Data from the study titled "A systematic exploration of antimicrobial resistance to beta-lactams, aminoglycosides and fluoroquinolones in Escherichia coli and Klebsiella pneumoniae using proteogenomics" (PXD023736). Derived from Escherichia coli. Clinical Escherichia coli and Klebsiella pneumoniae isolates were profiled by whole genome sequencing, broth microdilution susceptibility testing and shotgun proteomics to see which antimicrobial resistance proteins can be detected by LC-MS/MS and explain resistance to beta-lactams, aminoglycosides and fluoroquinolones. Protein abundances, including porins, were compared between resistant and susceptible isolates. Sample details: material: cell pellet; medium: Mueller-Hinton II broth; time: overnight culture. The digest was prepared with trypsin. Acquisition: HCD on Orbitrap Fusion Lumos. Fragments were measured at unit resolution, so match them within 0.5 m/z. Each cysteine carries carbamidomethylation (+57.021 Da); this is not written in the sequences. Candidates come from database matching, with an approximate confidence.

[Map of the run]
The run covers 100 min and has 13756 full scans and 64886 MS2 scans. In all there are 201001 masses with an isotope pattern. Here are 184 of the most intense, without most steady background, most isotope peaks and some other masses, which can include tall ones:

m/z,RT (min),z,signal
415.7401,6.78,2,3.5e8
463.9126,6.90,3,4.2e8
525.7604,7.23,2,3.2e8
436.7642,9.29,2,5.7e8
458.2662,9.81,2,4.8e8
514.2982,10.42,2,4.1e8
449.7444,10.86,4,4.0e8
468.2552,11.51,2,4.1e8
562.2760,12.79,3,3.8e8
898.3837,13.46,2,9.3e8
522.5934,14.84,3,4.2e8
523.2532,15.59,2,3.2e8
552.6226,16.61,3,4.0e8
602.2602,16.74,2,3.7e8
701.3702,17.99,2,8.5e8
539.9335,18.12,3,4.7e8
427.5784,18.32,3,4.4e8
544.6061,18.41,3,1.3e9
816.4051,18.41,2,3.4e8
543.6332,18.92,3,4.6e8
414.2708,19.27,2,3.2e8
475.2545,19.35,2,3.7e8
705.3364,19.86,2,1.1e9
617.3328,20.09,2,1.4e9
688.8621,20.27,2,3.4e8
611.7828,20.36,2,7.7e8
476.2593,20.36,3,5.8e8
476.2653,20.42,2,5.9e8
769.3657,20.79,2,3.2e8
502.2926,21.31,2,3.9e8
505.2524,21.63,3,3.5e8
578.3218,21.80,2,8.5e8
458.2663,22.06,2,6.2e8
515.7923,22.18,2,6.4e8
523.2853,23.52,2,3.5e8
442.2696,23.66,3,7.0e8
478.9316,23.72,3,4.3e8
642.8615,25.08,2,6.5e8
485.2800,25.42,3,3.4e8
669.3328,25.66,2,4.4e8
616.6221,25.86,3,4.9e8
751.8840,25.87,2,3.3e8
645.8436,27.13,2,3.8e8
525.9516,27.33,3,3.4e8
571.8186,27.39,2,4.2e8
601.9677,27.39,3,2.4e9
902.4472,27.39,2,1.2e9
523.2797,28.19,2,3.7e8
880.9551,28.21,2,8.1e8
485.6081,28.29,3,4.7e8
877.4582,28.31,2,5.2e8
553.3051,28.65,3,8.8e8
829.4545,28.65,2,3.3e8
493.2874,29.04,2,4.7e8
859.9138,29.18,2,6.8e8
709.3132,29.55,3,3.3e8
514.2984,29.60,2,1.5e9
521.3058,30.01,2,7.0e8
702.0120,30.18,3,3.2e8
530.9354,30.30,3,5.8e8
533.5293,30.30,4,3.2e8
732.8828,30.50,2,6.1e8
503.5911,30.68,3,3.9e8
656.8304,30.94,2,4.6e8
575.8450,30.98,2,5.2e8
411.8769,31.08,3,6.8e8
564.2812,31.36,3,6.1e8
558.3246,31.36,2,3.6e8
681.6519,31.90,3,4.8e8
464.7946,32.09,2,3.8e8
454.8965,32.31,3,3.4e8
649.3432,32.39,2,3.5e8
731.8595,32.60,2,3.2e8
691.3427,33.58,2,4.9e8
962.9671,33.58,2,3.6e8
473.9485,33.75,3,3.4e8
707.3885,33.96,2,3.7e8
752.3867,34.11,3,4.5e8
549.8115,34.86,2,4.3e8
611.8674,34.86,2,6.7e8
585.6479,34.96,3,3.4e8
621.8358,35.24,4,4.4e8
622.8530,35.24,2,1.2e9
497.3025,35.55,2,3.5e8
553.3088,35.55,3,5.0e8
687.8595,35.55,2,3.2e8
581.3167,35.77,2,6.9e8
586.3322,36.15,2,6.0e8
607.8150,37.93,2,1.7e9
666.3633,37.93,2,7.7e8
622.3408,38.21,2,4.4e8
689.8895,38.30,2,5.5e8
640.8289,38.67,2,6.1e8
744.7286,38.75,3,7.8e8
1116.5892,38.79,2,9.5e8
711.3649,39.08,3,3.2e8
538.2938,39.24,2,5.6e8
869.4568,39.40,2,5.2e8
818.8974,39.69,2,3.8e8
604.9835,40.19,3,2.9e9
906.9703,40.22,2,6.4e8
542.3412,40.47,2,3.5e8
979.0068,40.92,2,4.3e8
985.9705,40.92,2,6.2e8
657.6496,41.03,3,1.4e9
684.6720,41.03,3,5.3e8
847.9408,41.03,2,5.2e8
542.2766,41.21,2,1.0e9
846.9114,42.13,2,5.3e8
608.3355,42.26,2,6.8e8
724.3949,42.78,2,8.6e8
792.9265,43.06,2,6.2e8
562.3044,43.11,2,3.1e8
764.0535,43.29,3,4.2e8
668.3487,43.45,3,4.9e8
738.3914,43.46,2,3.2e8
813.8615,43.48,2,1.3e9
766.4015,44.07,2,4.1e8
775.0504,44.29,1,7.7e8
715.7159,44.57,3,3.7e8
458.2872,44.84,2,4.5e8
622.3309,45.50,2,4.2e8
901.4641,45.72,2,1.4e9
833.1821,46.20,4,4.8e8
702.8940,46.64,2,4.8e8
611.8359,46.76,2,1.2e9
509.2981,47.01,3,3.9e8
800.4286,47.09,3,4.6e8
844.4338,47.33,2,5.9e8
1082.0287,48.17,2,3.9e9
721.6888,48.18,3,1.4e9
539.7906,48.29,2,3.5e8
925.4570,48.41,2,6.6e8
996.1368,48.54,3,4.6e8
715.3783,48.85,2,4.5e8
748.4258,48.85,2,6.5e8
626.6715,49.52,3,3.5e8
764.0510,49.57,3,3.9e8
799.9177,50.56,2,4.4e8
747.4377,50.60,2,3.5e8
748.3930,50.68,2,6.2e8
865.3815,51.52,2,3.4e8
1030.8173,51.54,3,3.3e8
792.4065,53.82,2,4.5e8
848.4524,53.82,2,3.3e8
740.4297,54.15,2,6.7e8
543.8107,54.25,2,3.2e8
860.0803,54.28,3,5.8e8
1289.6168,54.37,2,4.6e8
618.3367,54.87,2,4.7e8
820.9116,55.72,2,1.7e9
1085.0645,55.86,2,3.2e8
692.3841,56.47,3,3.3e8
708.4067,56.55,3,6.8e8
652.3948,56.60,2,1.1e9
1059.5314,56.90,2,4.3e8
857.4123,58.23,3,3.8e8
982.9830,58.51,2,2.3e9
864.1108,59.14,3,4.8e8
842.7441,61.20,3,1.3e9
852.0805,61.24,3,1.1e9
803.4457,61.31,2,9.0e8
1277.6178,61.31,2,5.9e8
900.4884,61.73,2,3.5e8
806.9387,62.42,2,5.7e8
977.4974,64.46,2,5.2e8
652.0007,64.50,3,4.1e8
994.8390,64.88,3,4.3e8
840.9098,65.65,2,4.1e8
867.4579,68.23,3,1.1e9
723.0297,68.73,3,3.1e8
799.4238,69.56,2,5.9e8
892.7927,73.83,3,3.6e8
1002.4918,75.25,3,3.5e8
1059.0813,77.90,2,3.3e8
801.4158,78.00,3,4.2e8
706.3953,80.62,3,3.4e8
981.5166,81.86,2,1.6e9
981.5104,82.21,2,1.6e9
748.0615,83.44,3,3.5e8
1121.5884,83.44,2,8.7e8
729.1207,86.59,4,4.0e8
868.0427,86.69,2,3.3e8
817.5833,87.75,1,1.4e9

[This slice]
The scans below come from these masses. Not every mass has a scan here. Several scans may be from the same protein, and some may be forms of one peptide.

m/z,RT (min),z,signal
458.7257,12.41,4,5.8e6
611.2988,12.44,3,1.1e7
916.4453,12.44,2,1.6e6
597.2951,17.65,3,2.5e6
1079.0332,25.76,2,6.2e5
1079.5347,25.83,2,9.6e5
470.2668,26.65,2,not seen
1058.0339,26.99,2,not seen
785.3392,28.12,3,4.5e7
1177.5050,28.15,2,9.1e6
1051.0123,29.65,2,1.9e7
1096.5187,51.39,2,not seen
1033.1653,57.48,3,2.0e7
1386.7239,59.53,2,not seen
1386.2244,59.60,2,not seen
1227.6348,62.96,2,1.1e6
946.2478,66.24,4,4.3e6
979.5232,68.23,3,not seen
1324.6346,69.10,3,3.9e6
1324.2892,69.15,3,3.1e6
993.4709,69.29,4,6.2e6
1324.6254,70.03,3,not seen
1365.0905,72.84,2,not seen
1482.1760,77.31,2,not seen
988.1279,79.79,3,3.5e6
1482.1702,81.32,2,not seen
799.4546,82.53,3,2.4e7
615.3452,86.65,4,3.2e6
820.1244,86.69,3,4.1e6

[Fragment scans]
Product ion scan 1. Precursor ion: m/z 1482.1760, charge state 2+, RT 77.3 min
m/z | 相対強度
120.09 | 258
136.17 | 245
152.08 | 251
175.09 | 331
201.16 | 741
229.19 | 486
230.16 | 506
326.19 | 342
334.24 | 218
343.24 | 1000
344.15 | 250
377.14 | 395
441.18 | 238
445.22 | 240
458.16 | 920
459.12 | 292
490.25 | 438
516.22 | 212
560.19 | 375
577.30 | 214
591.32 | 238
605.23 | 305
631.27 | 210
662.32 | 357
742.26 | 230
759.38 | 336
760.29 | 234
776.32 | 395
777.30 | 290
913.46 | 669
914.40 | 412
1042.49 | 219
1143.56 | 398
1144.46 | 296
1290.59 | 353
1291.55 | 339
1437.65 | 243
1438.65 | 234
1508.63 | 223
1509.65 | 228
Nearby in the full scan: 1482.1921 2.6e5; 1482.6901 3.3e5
Peak identities: imm. F = 120.09, imm. Y = 136.17, y1 = 175.09, a2 = 201.16, b2 = 229.19, b3-NH3 or y3-NH3 = 326.19, y3 = 343.24, b4-NH3 = 441.18, b4 = 458.16, b4 iso1 = 459.12, y4 = 490.25, a5 = 577.30, y5 = 591.32, b5 = 605.23, y6 = 662.32, b7-H2O or y7-NH3 = 759.38, y7 = 776.32, b7 = 777.30, y8 = 913.46, y8 iso1 = 914.40, y9 = 1042.49, y10 = 1143.56, y10 iso1 = 1144.46, y11 = 1290.59, y11 iso1 = 1291.55, y12 = 1437.65, y12 iso1 = 1438.65, y13 or b14-H2O = 1508.63, b14-NH3 = 1509.65
Peptide candidates: {"DLNDFATVN[Deamidated]ATYEAFFTEHNATFPAR": "70%", "DLNDFATVNATYEAFFTEHNATFPAR isolated at M+1": "5%"}
Source protein: 2-iminobutanoate/2-iminopropanoate deaminase (ridA, P0AF93), if the peptide is right

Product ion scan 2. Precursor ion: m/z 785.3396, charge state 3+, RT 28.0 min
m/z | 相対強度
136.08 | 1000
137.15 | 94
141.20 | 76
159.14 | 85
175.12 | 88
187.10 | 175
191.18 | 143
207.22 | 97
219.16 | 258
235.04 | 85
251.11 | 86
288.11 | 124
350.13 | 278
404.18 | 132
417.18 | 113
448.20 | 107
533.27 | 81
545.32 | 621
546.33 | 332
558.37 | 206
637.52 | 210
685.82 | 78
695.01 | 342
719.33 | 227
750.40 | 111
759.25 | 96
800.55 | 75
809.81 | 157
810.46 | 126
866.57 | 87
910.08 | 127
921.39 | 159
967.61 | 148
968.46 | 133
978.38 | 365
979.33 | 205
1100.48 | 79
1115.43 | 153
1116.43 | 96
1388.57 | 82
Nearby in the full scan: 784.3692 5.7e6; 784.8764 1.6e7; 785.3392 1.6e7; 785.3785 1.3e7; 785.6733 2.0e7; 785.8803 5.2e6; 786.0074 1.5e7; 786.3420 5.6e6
Peak identities: imm. Y = 136.08, y3++ or a2 = 159.14, y1 = 175.12, b2 = 187.10, b3 = 350.13, y4 = 404.18, y5 = 533.27, y11++ = 558.37, y13++ = 637.52, y14-H2O++ = 685.82, y14++ = 695.01, y7 = 719.33, y15-H2O++ = 750.40, y15++ = 759.25, y17++ = 866.57, y18++ = 910.08, y9 = 921.39, y19++ = 967.61, y10 = 978.38, y10 iso1 = 979.33, y11 = 1115.43, y11 iso1 = 1116.43, y14 = 1388.57
Peptide candidates: {"ADYADSLTEN[Deamidated]GTHGSDSVESAAR": "90%"}
Source protein: Nucleoside diphosphate kinase (ndk, P0A764)

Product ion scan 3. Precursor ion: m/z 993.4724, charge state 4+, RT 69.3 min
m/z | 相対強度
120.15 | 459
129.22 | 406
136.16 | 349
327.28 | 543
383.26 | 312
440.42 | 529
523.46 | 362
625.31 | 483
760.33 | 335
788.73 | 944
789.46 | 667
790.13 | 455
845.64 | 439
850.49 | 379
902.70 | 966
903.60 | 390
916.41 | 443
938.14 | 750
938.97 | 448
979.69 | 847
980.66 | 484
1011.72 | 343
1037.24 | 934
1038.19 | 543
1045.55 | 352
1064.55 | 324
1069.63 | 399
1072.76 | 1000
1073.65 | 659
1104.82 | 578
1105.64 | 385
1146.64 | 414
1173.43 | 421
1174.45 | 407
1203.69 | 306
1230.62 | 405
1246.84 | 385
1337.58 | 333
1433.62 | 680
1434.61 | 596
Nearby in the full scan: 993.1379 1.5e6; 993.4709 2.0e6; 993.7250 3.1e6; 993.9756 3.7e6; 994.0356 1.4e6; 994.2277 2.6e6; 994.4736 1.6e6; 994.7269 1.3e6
Peak identities: imm. F = 120.15, imm. Y = 136.16, b6 = 625.31, y17++ = 845.64, y18++ = 902.70, b8 = 916.41, y19++ = 938.14, y20++ = 1011.72, b9 = 1045.55, y22++ = 1104.82, b10 = 1173.43
Peptide candidates: {"LPLGDEYQEQLESNFADM[Oxidation]ANIGGRPGGAITAGCFLSR": "90%"}
Source protein: Cytosol aminopeptidase (pepA, P68768)

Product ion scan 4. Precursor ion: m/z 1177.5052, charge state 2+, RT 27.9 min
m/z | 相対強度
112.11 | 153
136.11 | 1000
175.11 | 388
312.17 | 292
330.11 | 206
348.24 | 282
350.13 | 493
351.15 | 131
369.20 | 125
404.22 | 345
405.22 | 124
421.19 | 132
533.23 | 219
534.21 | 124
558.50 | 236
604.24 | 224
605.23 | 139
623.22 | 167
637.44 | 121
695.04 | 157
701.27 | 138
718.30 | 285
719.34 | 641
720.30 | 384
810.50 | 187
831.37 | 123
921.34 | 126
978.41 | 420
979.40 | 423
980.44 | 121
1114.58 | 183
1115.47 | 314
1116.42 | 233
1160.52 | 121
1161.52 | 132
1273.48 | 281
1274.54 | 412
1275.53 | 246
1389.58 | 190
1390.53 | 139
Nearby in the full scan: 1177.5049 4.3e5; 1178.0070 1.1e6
Peak identities: imm. Y = 136.11, y1 = 175.11, b3 = 350.13, b3 iso1 = 351.15, y4 = 404.22, y4 iso1 = 405.22, b4 = 421.19, y5 = 533.23, y11++ = 558.50, b6 = 623.22, y13++ = 637.44, y14++ = 695.04, y7-H2O = 701.27, b7-H2O = 718.30, y7 = 719.34, y7 iso1 = 720.30, y9 = 921.34, y10 = 978.41, y11 = 1115.47, y11 iso1 = 1116.42, y13 = 1273.48
Peptide candidates: {"ADYADSLTEN[Deamidated]GTHGSDSVESAAR": "40%"}
Source protein: Nucleoside diphosphate kinase (ndk, P0A764), if the peptide is right

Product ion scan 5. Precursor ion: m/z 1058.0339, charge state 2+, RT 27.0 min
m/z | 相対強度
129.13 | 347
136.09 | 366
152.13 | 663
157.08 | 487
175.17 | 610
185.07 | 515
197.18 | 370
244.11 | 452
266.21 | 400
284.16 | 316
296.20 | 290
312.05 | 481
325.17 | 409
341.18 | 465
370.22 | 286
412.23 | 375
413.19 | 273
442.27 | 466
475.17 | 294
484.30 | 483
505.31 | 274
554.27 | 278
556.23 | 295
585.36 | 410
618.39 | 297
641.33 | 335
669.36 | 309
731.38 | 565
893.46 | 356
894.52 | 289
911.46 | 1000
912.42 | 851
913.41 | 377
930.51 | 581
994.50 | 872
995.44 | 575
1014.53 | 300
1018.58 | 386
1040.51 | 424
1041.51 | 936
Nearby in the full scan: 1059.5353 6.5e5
Peak identities: y1-H2O = 129.13, a2 = 157.08, b2 = 185.07, b3-H2O = 266.21, b3 = 284.16, b4 = 341.18, b5 = 412.23, y4 = 484.30, b7 = 556.23, y5 = 585.36, a8 or y12-H2O++ = 641.33, b8 = 669.36, y9 = 911.46, y20++ = 1014.53
Peptide candidates: {"SPVGASGLM[Oxidation]QIM[Oxidation]PGTATHTVK": "99%"}
Source protein: Soluble lytic murein transglycosylase (slt, P0AGC4)

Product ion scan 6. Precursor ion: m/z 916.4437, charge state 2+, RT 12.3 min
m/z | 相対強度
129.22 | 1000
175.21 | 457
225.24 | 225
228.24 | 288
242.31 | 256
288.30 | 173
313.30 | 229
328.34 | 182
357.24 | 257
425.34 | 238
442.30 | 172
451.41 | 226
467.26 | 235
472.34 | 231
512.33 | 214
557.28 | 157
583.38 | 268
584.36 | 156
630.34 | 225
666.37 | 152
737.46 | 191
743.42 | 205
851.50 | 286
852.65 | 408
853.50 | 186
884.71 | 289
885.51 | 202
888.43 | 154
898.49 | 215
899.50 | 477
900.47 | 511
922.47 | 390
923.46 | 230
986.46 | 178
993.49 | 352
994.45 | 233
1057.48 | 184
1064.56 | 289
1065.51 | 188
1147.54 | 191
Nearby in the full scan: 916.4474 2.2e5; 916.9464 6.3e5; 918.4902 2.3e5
Peak identities: y1 = 175.21, b2-NH3 = 225.24, b2 = 242.31, y2 = 288.30, b3 = 313.30, y3 or b4-NH3 = 425.34, b4 = 442.30, y4 = 512.33, b5 = 557.28, y5 = 583.38, y8-NH3 = 898.49, b9-H2O = 899.50, b9-NH3 = 900.47, y9 = 986.46, y10 = 1057.48
Peptide candidates: {"LKAEDM[Oxidation]AAANAM[Oxidation]ASHLR": "98%"}
Source protein: Cysteine--tRNA ligase (cysS, P21888)

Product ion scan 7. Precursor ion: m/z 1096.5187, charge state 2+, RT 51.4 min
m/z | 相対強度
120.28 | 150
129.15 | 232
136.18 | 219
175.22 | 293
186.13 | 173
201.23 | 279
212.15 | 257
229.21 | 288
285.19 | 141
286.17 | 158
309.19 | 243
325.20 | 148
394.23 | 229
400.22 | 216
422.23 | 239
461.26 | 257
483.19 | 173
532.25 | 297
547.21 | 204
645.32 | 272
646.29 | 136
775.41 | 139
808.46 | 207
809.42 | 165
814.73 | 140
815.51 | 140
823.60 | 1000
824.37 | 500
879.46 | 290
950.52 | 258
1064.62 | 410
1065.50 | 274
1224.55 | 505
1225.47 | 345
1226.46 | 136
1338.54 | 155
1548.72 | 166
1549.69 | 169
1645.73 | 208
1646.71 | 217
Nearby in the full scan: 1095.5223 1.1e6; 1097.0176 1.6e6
Peak identities: imm. Y = 136.18, y1 = 175.22, a2 = 201.23, b2-NH3 = 212.15, b2 = 229.21, b3 = 286.17, b4 = 400.22, y4 = 461.26, y5 = 532.25, b5 = 547.21, y6 = 645.32, y6 iso1 = 646.29, y7 = 808.46, y15++ = 823.60, y8 = 879.46, y9 = 950.52, y10 = 1064.62, y10 iso1 = 1065.50, y11 = 1224.55, y11 iso1 = 1225.47, y14 = 1548.72, y14 iso1 = 1549.69, y15 = 1645.73, y15 iso1 = 1646.71
Peptide candidates: {"DLGNM[Oxidation]PPNICNAAYLASQAR": "99%"}
Source protein: Cytosol aminopeptidase (pepA, P68768)

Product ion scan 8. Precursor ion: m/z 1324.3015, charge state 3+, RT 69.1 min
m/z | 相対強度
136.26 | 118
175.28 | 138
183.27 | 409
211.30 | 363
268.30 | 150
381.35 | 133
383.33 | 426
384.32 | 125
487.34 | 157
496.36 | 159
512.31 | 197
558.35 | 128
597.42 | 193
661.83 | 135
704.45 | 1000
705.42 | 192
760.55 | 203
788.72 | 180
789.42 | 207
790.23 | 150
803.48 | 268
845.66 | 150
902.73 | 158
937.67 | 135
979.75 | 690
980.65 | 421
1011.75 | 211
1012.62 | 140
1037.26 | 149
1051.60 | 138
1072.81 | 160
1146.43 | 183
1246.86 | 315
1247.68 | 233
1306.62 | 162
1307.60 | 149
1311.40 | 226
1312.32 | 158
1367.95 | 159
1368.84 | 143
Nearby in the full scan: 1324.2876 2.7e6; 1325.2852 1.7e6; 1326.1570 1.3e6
Same neutral mass as scan 3, in a different charge state and at about the same time. Shared peaks include that scan's y17++, y18++ and y20++.
Peak identities: imm. Y = 136.26, y1 = 175.28, a2 = 183.27, b2 = 211.30, b4 = 381.35, b5 = 496.36, a6 = 597.42, y15++ or a7 = 760.55, y17++ = 845.66, y18++ = 902.73, y20++ = 1011.75, y13 = 1306.62, y13 iso1 = 1307.60
Peptide candidates: {"LPLGDEYQEQLESNFADM[Oxidation]ANIGGRPGGAITAGCFLSR": "90%"}
Source protein: Cytosol aminopeptidase (pepA, P68768)

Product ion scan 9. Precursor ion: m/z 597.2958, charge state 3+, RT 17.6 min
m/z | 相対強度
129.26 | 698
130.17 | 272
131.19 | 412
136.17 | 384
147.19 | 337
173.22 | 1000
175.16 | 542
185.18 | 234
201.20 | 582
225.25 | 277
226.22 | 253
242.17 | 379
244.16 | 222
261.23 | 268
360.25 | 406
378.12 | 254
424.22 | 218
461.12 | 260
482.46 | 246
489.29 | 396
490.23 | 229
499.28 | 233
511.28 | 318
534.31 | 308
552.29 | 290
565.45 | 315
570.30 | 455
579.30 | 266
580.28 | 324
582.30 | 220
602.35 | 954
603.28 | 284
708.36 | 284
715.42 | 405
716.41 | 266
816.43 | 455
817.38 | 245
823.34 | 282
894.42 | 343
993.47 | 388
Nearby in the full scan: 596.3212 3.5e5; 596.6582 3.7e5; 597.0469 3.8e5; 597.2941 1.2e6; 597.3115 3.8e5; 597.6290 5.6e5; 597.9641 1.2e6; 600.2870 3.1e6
Peak identities: y1-H2O = 129.26, y2++ = 131.19, imm. Y = 136.17, y1 = 147.19, b2-NH3 = 225.25, b2 = 242.17, y2-NH3 = 244.16, y2 = 261.23, y3 = 424.22, y4 = 511.28, y5 = 582.30
Peptide candidates: {"LQATTGHAEEAVASYNK": "90%"}
Source protein: Cellulose synthase operon protein C (bcsC, P37650)

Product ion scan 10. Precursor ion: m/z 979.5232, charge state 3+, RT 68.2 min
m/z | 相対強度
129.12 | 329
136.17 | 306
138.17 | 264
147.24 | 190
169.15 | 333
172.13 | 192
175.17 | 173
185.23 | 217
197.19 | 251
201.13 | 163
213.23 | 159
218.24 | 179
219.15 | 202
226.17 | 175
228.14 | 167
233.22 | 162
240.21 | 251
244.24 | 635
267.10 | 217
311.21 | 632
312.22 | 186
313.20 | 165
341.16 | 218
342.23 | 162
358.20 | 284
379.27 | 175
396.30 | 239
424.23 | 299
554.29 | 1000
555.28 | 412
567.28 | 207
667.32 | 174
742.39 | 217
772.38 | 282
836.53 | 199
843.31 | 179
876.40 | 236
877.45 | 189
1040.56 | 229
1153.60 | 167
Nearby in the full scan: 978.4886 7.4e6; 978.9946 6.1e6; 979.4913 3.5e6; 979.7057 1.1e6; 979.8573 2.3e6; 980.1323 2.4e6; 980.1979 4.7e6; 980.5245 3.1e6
Peak identities: y1-H2O = 129.12, imm. Y = 136.17, y1 = 147.24, b2 = 169.15, y2-H2O = 226.17, b3 = 240.21, y2 = 244.24, b4 = 311.21, y3-NH3 = 341.16, y3 = 358.20, a5 = 396.30, b5 = 424.23, y5 = 554.29, y5 iso1 = 555.28, y6 = 667.32, y10 = 1040.56, y11 = 1153.60
Peptide candidates: {"APAAIGPYVQGVDLGNM[Oxidation]IITSGQIPVNPK": "90%"}
Source protein: 2-iminobutanoate/2-iminopropanoate deaminase (ridA, P0AF93)

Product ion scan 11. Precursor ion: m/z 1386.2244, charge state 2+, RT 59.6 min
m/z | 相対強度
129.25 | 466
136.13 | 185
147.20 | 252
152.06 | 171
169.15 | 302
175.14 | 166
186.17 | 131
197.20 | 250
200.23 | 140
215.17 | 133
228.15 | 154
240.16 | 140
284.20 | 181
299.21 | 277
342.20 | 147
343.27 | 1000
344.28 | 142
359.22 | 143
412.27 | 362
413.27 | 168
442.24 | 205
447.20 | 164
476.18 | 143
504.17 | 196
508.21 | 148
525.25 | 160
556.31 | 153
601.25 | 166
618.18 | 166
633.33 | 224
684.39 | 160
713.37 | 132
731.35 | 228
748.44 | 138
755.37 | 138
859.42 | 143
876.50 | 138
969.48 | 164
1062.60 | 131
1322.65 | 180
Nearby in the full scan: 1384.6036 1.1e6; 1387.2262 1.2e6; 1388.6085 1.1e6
Peak identities: imm. Y = 136.13, y1 = 147.20, b2-NH3 = 169.15, b2 = 186.17, y2-H2O = 228.15, y3 = 343.27, y4 = 442.24, y5 = 556.31, y6 = 684.39, y7 = 755.37, y9 = 969.48
Peptide candidates: {"GQKPGEGYNIQQM[Oxidation]LEILTAQNVPVK": "90%"}
Source protein: Protein YchN (ychN, P0AB53)

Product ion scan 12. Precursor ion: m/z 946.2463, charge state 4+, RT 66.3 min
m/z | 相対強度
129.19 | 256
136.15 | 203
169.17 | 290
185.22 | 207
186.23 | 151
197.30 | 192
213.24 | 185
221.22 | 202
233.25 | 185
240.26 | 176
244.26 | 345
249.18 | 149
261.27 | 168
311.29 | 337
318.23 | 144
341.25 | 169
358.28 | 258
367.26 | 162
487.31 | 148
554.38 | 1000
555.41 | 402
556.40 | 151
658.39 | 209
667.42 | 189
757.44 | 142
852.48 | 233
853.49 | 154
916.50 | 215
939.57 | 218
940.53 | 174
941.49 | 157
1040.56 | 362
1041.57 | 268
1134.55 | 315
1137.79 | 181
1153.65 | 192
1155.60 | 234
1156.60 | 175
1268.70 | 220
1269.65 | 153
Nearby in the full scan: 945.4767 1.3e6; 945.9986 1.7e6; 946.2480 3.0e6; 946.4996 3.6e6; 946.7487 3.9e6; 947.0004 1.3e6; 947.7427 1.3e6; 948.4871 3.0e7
Peak identities: y1-H2O = 129.19, imm. Y = 136.15, y2 = 244.26, y3-NH3 = 341.25, y3 = 358.28, y5 = 554.38, y5 iso1 = 555.41, y6 = 667.42, y8 = 852.48, y8 iso1 = 853.49, b9 = 916.50, y9 = 939.57, y10 = 1040.56, y10 iso1 = 1041.57, y11 = 1153.65, b12 = 1155.60, b12 iso1 = 1156.60, b13 = 1268.70, b13 iso1 = 1269.65
Peptide candidates: {"SKTIATENAPAAIGPYVQGVDLGN[Deamidated]M[Oxidation]IITSGQIPVNPK": "40%", "SKTIATENAPAAIGPYVQ[Deamidated]GVDLGNM[Oxidation]IITSGQIPVNPK": "20%", "SKTIATENAPAAIGPYVQGVDLGNM[Oxidation]IITSGQIPVNPK isolated at M+1": "15%"}
Source protein: 2-iminobutanoate/2-iminopropanoate deaminase (ridA, P0AF93), if the peptide is right

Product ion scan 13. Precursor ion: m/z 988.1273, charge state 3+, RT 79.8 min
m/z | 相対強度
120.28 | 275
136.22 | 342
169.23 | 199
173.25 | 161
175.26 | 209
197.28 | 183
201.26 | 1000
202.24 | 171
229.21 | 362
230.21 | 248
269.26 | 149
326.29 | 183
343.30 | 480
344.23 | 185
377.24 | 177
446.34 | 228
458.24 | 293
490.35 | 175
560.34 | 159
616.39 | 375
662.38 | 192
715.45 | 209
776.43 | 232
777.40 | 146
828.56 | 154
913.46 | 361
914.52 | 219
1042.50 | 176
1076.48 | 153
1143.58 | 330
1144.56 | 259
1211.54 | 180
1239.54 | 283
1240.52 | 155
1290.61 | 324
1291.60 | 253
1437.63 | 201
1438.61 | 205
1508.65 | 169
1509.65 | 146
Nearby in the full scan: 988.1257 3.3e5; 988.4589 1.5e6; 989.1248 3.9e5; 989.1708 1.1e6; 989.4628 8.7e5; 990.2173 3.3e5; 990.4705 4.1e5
Peak identities: imm. F = 120.28, imm. Y = 136.22, y1 = 175.26, a2 = 201.26, b2 = 229.21, y3-NH3 or b3-NH3 = 326.29, y3 = 343.30, b4 = 458.24, y4 = 490.35, y6 = 662.38, y7 = 776.43, y8 = 913.46, y8 iso1 = 914.52, y9 = 1042.50, y10 = 1143.58, y11 = 1290.61, y11 iso1 = 1291.60, y12 = 1437.63, y12 iso1 = 1438.61, y13 or b14-NH3 = 1508.65
Peptide candidates: {"DLNDFATVNATYEAFFTEHNATFPAR": "99%"}
Source protein: 2-iminobutanoate/2-iminopropanoate deaminase (ridA, P0AF93)

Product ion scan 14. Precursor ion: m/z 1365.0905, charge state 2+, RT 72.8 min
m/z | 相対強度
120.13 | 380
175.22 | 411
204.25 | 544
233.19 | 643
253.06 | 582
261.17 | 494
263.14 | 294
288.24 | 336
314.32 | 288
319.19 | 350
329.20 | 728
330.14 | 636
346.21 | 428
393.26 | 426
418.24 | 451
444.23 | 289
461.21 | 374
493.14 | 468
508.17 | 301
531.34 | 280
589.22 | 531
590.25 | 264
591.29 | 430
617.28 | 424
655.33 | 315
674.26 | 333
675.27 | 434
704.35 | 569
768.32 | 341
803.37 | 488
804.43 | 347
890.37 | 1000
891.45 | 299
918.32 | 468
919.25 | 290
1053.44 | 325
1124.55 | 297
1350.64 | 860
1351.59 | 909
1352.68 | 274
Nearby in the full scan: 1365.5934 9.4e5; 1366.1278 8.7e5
Peak identities: y1 = 175.22, a2 = 233.19, b2 = 261.17, y3 = 393.26, b4-NH3 = 444.23, b4 = 461.21, y4 = 508.17, y5 = 655.33, y6 = 768.32
Peptide candidates: {"FIEAM[Oxidation]DDDFNTPEAYSVLFDM[Oxidation]AR": "90%"}
Source protein: Cysteine--tRNA ligase (cysS, P21888)

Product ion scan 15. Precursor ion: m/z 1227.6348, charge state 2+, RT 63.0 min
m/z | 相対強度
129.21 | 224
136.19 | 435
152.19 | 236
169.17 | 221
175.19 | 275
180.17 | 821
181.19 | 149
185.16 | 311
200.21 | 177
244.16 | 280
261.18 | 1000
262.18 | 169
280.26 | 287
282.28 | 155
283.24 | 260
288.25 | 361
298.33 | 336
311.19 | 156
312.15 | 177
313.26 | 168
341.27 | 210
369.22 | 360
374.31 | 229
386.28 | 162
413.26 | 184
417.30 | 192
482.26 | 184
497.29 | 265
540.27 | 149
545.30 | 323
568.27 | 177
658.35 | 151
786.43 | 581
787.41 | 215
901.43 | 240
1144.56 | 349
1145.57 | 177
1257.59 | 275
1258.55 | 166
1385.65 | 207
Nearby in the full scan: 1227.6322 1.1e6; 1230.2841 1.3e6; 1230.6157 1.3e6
Peak identities: y1 = 175.19, b2 = 261.18, y2 = 288.25, b3 = 374.31, y3 = 417.30, b5-H2O = 540.27, y4 = 545.30, y5 = 658.35, y6 = 786.43, y6 iso1 = 787.41, y7 = 901.43, y9 = 1144.56, y9 iso1 = 1145.57, y10 = 1257.59, y10 iso1 = 1258.55, y11 = 1385.65
Peptide candidates: {"LM[Oxidation]IPSLAQAQQLNEDQIQELR": "99%"}
Source protein: Soluble lytic murein transglycosylase (slt, P0AGC4)

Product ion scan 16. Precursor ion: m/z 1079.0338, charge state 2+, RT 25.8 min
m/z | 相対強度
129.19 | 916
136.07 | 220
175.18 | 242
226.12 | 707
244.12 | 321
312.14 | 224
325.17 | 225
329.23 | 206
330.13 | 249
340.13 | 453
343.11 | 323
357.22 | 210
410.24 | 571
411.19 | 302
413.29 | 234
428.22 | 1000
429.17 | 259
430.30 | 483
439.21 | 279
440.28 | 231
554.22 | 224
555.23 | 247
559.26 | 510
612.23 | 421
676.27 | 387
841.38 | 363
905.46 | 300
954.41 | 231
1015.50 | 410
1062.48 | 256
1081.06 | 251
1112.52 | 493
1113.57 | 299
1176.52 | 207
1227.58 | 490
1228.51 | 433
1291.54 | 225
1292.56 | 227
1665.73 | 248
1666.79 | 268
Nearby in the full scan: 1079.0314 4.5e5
Peak identities: y1 = 175.18, a3 = 329.23, b3-NH3 = 340.13, b3 = 357.22, b4-H2O = 410.24, b4 = 428.22, b4 iso1 = 429.17, y6 = 676.27, y8 = 905.46, y11 = 1176.52, y12 = 1291.54, y12 iso1 = 1292.56
Peptide candidates: {"IDKAPQNVDSALTQGPEM[Oxidation]AR": "90%"}
Source protein: Soluble lytic murein transglycosylase (slt, P0AGC4)

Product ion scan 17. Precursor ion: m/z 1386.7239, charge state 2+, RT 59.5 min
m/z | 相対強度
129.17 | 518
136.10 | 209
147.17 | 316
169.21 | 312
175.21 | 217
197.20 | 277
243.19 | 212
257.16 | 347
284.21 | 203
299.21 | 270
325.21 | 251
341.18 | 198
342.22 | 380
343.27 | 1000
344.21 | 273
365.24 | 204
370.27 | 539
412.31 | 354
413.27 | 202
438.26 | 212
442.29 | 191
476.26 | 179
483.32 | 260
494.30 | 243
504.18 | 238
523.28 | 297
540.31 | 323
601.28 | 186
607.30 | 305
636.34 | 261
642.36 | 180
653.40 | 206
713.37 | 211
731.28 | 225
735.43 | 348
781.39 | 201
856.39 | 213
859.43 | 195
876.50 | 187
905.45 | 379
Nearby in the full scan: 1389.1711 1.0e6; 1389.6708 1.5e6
Peak identities: y1-H2O = 129.17, imm. Y = 136.10, y1 = 147.17, b2-NH3 = 169.21, y3-H2O = 325.21, y3 = 343.27, y4 = 442.29, b7-H2O = 636.34, y8 = 856.39
Peptide candidates: {"GQKPGEGYNIQQM[Oxidation]LEILTAQNVPVK isolated at M+1": "35%", "AITGEEMTQEKLDLAAERIFTLHR": "15%", "GQKPGEGYN[Deamidated]IQQM[Oxidation]LEILTAQNVPVK": "5%"}
Source protein: Protein YchN (ychN, P0AB53), if the peptide is right

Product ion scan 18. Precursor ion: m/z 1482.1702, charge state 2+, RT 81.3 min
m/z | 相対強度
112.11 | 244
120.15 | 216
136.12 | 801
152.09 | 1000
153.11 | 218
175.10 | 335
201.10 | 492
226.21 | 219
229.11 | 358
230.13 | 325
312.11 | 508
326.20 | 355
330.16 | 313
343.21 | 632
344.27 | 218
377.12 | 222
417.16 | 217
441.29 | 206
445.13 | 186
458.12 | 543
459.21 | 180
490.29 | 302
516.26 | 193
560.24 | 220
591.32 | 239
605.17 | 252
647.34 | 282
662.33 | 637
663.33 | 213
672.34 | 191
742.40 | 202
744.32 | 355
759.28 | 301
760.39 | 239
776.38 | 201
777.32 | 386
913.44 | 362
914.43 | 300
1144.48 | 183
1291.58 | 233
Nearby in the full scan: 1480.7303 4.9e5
Peak identities: imm. F = 120.15, imm. Y = 136.12, y1 = 175.10, a2 = 201.10, b2 = 229.11, b3-NH3 or y3-NH3 = 326.20, y3 = 343.21, b4-NH3 = 441.29, b4 = 458.12, b4 iso1 = 459.21, y4 = 490.29, y5 = 591.32, b5 = 605.17, y6 = 662.33, y6 iso1 = 663.33, b7-H2O = 759.28, b7 or y7 = 777.32, y8 = 914.43, y10 or b11-H2O = 1144.48, y11 = 1291.58
Peptide candidates: {"DLNDFATVNATYEAFFTEHN[Deamidated]ATFPAR": "25%", "DLNDFATVN[Deamidated]ATYEAFFTEHNATFPAR": "10%"}
Too few site-determining ions to place the modification firmly.
Source protein: 2-iminobutanoate/2-iminopropanoate deaminase (ridA, P0AF93), if the peptide is right

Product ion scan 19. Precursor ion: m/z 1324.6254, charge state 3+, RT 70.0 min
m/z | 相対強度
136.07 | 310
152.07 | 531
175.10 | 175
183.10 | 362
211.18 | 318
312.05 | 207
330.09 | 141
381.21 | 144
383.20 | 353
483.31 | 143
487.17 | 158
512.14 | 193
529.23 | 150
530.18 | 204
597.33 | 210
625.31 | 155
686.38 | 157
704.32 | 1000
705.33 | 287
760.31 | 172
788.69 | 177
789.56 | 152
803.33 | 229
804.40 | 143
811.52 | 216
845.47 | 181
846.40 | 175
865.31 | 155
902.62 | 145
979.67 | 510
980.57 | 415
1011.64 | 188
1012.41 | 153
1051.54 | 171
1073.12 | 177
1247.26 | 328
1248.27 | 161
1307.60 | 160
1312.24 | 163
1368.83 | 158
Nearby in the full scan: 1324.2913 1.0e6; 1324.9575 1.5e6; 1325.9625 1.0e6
Peak identities: imm. Y = 136.07, y1 = 175.10, a2 = 183.10, b2 = 211.18, b4 = 381.21, a6 = 597.33, b6 = 625.31, y15++ or a7 = 760.31, y17++ = 845.47, y18++ = 902.62, y20++ = 1011.64
Peptide candidates: {"LPLGDEYQEQLESNFADM[Oxidation]ANIGGRPGGAITAGCFLSR isolated at M+1": "25%", "LPLGDEYQEQLESN[Deamidated]FADM[Oxidation]ANIGGRPGGAITAGCFLSR": "10%", "LPLGDEYQEQLESNFADM[Oxidation]AN[Deamidated]IGGRPGGAITAGCFLSR": "10%", "LPLGDEYQ[Deamidated]EQLESNFADM[Oxidation]ANIGGRPGGAITAGCFLSR": "5%"}
Source protein: Cytosol aminopeptidase (pepA, P68768), if the peptide is right

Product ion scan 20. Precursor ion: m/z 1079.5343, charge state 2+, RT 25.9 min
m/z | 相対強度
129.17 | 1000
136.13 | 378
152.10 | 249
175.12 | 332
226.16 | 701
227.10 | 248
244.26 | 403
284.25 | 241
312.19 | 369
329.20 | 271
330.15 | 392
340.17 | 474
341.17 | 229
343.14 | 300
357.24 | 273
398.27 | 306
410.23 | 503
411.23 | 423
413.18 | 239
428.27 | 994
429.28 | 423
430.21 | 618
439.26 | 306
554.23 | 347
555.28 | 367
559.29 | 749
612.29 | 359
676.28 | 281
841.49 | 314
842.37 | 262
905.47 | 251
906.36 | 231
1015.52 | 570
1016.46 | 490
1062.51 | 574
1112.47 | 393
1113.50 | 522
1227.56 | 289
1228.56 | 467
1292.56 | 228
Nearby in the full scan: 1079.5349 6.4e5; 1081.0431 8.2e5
Peak identities: y1 = 175.12, a3 = 329.20, b3-NH3 = 340.17, b3 = 357.24, b4-H2O = 410.23, b4 = 428.27, y6 = 676.28, y8 = 905.47
Peptide candidates: {"IDKAPQNVDSALTQGPEM[Oxidation]AR isolated at M+1": "80%", "IDKAPQNVDSALTQ[Deamidated]GPEM[Oxidation]AR": "10%"}
Either deamidation, or the instrument picked a heavier isotope.
Source protein: Soluble lytic murein transglycosylase (slt, P0AGC4)

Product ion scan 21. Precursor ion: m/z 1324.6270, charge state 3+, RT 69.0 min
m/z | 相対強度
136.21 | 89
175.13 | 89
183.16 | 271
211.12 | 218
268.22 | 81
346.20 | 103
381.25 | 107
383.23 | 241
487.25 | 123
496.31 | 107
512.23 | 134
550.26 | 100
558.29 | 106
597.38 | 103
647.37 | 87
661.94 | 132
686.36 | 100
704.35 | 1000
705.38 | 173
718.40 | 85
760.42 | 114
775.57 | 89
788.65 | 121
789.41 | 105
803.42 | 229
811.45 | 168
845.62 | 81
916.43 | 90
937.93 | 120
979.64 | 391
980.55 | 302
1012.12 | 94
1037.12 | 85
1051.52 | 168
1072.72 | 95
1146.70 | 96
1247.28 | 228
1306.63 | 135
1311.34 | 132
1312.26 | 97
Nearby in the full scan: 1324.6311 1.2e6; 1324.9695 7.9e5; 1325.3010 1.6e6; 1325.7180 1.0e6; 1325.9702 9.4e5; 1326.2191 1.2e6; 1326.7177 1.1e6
Peak identities: imm. Y = 136.21, y1 = 175.13, a2 = 183.16, b2 = 211.12, b4 = 381.25, b5 = 496.31, a7 or y15++ = 760.42, y17++ = 845.62, b8 = 916.43, y19++ = 937.93, y13 = 1306.63
Peptide candidates: {"LPLGDEYQEQLESNFADM[Oxidation]ANIGGRPGGAITAGCFLSR isolated at M+1": "20%", "LPLGDEYQEQLESNFADM[Oxidation]AN[Deamidated]IGGRPGGAITAGCFLSR": "10%"}
Source protein: Cytosol aminopeptidase (pepA, P68768), if the peptide is right

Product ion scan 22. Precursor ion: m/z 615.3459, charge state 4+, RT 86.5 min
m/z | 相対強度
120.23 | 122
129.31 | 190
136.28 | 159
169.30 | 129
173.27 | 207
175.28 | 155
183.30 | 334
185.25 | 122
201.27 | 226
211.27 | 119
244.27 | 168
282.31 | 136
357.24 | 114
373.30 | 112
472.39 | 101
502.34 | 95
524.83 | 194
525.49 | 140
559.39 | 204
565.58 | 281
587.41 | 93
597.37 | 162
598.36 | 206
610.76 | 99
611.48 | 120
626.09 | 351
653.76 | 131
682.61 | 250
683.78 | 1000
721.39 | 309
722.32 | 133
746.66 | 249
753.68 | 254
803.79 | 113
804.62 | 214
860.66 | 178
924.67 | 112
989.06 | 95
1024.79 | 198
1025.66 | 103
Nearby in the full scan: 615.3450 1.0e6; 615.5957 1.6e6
Peak identities: imm. Y = 136.28, a2 = 173.27, y1 = 175.28, b2-H2O = 183.30, b2 = 201.27, y9++ = 524.83, b6 or y5-NH3 = 611.48, y11++ = 626.09, y12++ = 682.61, y18+++ = 683.78, y19+++ or b7-H2O = 721.39, y13++ = 746.66, y20+++ = 753.68, y14++ = 803.79, y15++ = 860.66, y16++ = 924.67, y17++ = 989.06, y18++ = 1024.79
Peptide candidates: {"LSPIAEQLDKISDGYISALLRR": "99%"}
Source protein: Cytosol aminopeptidase (pepA, P68768)

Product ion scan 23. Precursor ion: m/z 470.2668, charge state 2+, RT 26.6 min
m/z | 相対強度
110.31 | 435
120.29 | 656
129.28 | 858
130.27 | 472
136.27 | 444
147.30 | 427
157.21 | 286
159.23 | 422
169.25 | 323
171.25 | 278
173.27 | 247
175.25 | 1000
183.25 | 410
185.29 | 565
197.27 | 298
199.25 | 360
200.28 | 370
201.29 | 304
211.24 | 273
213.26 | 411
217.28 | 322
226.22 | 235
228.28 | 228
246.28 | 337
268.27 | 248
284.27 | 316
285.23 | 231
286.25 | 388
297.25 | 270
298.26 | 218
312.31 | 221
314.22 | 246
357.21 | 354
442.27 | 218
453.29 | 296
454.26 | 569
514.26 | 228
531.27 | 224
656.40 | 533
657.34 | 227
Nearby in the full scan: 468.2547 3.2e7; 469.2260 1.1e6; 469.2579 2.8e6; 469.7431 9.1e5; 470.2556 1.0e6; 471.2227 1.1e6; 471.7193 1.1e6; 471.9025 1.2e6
Peak identities: y1-H2O = 157.21, y1 = 175.25, a2 = 185.29, b2 = 213.26, y2-H2O = 228.28, y2 = 246.28, b3 = 284.27, y6 = 656.40, y6 iso1 = 657.34
Peptide candidates: {"DPAPISLAR": "45%"}
Source protein: RepFIB replication protein A (repB, Q57154), if the peptide is right

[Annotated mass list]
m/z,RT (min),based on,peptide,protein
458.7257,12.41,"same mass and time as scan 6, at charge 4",LKAEDM[Oxidation]AAANAM[Oxidation]ASHLR,cysS
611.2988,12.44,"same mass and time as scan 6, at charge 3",LKAEDM[Oxidation]AAANAM[Oxidation]ASHLR,cysS
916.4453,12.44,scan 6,LKAEDM[Oxidation]AAANAM[Oxidation]ASHLR,cysS
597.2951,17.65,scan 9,LQATTGHAEEAVASYNK,bcsC
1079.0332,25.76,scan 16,IDKAPQNVDSALTQGPEM[Oxidation]AR,slt
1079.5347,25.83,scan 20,IDKAPQNVDSALTQGPEM[Oxidation]AR isolated at M+1 (uncertain),slt
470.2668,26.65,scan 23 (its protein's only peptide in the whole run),DPAPISLAR (only a guess),"repB, if the peptide is right (rests on one peptide)"
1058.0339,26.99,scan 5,SPVGASGLM[Oxidation]QIM[Oxidation]PGTATHTVK,slt
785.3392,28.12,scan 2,ADYADSLTEN[Deamidated]GTHGSDSVESAAR,ndk
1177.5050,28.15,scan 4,ADYADSLTEN[Deamidated]GTHGSDSVESAAR (only a guess),"ndk, if the peptide is right"
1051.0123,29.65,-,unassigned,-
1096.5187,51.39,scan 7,DLGNM[Oxidation]PPNICNAAYLASQAR,pepA
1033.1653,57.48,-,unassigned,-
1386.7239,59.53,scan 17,GQKPGEGYNIQQM[Oxidation]LEILTAQNVPVK isolated at M+1 (only a guess),"ychN, if the peptide is right"
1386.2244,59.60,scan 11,GQKPGEGYNIQQM[Oxidation]LEILTAQNVPVK,ychN
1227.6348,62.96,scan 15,LM[Oxidation]IPSLAQAQQLNEDQIQELR,slt
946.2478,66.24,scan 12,SKTIATENAPAAIGPYVQGVDLGN[Deamidated]M[Oxidation]IITSGQIPVNPK (only a guess),"ridA, if the peptide is right"
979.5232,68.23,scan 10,APAAIGPYVQGVDLGNM[Oxidation]IITSGQIPVNPK,ridA
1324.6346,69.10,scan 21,LPLGDEYQEQLESNFADM[Oxidation]ANIGGRPGGAITAGCFLSR isolated at M+1 (only a guess),"pepA, if the peptide is right"
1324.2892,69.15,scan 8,LPLGDEYQEQLESNFADM[Oxidation]ANIGGRPGGAITAGCFLSR,pepA
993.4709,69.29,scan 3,LPLGDEYQEQLESNFADM[Oxidation]ANIGGRPGGAITAGCFLSR,pepA
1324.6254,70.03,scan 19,LPLGDEYQEQLESNFADM[Oxidation]ANIGGRPGGAITAGCFLSR isolated at M+1 (only a guess),"pepA, if the peptide is right"
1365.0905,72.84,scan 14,FIEAM[Oxidation]DDDFNTPEAYSVLFDM[Oxidation]AR,cysS
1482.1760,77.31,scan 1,DLNDFATVN[Deamidated]ATYEAFFTEHNATFPAR (uncertain),"ridA, if the peptide is right"
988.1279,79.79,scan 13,DLNDFATVNATYEAFFTEHNATFPAR,ridA
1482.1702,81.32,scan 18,DLNDFATVNATYEAFFTEHN[Deamidated]ATFPAR (only a guess),"ridA, if the peptide is right"
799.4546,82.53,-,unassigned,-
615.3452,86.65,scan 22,LSPIAEQLDKISDGYISALLRR,pepA
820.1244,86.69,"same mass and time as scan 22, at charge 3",LSPIAEQLDKISDGYISALLRR,pepA

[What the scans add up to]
- Scans 3, 7, 8 and 22: 3 peptides of Cytosol aminopeptidase (pepA, P68768). These scans cover residues 28-49, 189-208 and 420-456 of its 503 residues. Scans 19 and 21 may belong here too.
- Scans 5, 15, 16 and 20: 3 peptides of Soluble lytic murein transglycosylase (slt, P0AGC4). These scans cover residues 262-282, 395-414 and 514-534 of its 645 residues.
- Scans 6 and 14: 2 peptides of Cysteine--tRNA ligase (cysS, P21888). These scans cover residues 342-364 and 369-385 of its 461 residues.
- Scans 10 and 13: 2 peptides of 2-iminobutanoate/2-iminopropanoate deaminase (ridA, P0AF93). These scans cover residues 10-38 and 80-105 of its 128 residues. Scans 1, 12 and 18 may belong here too.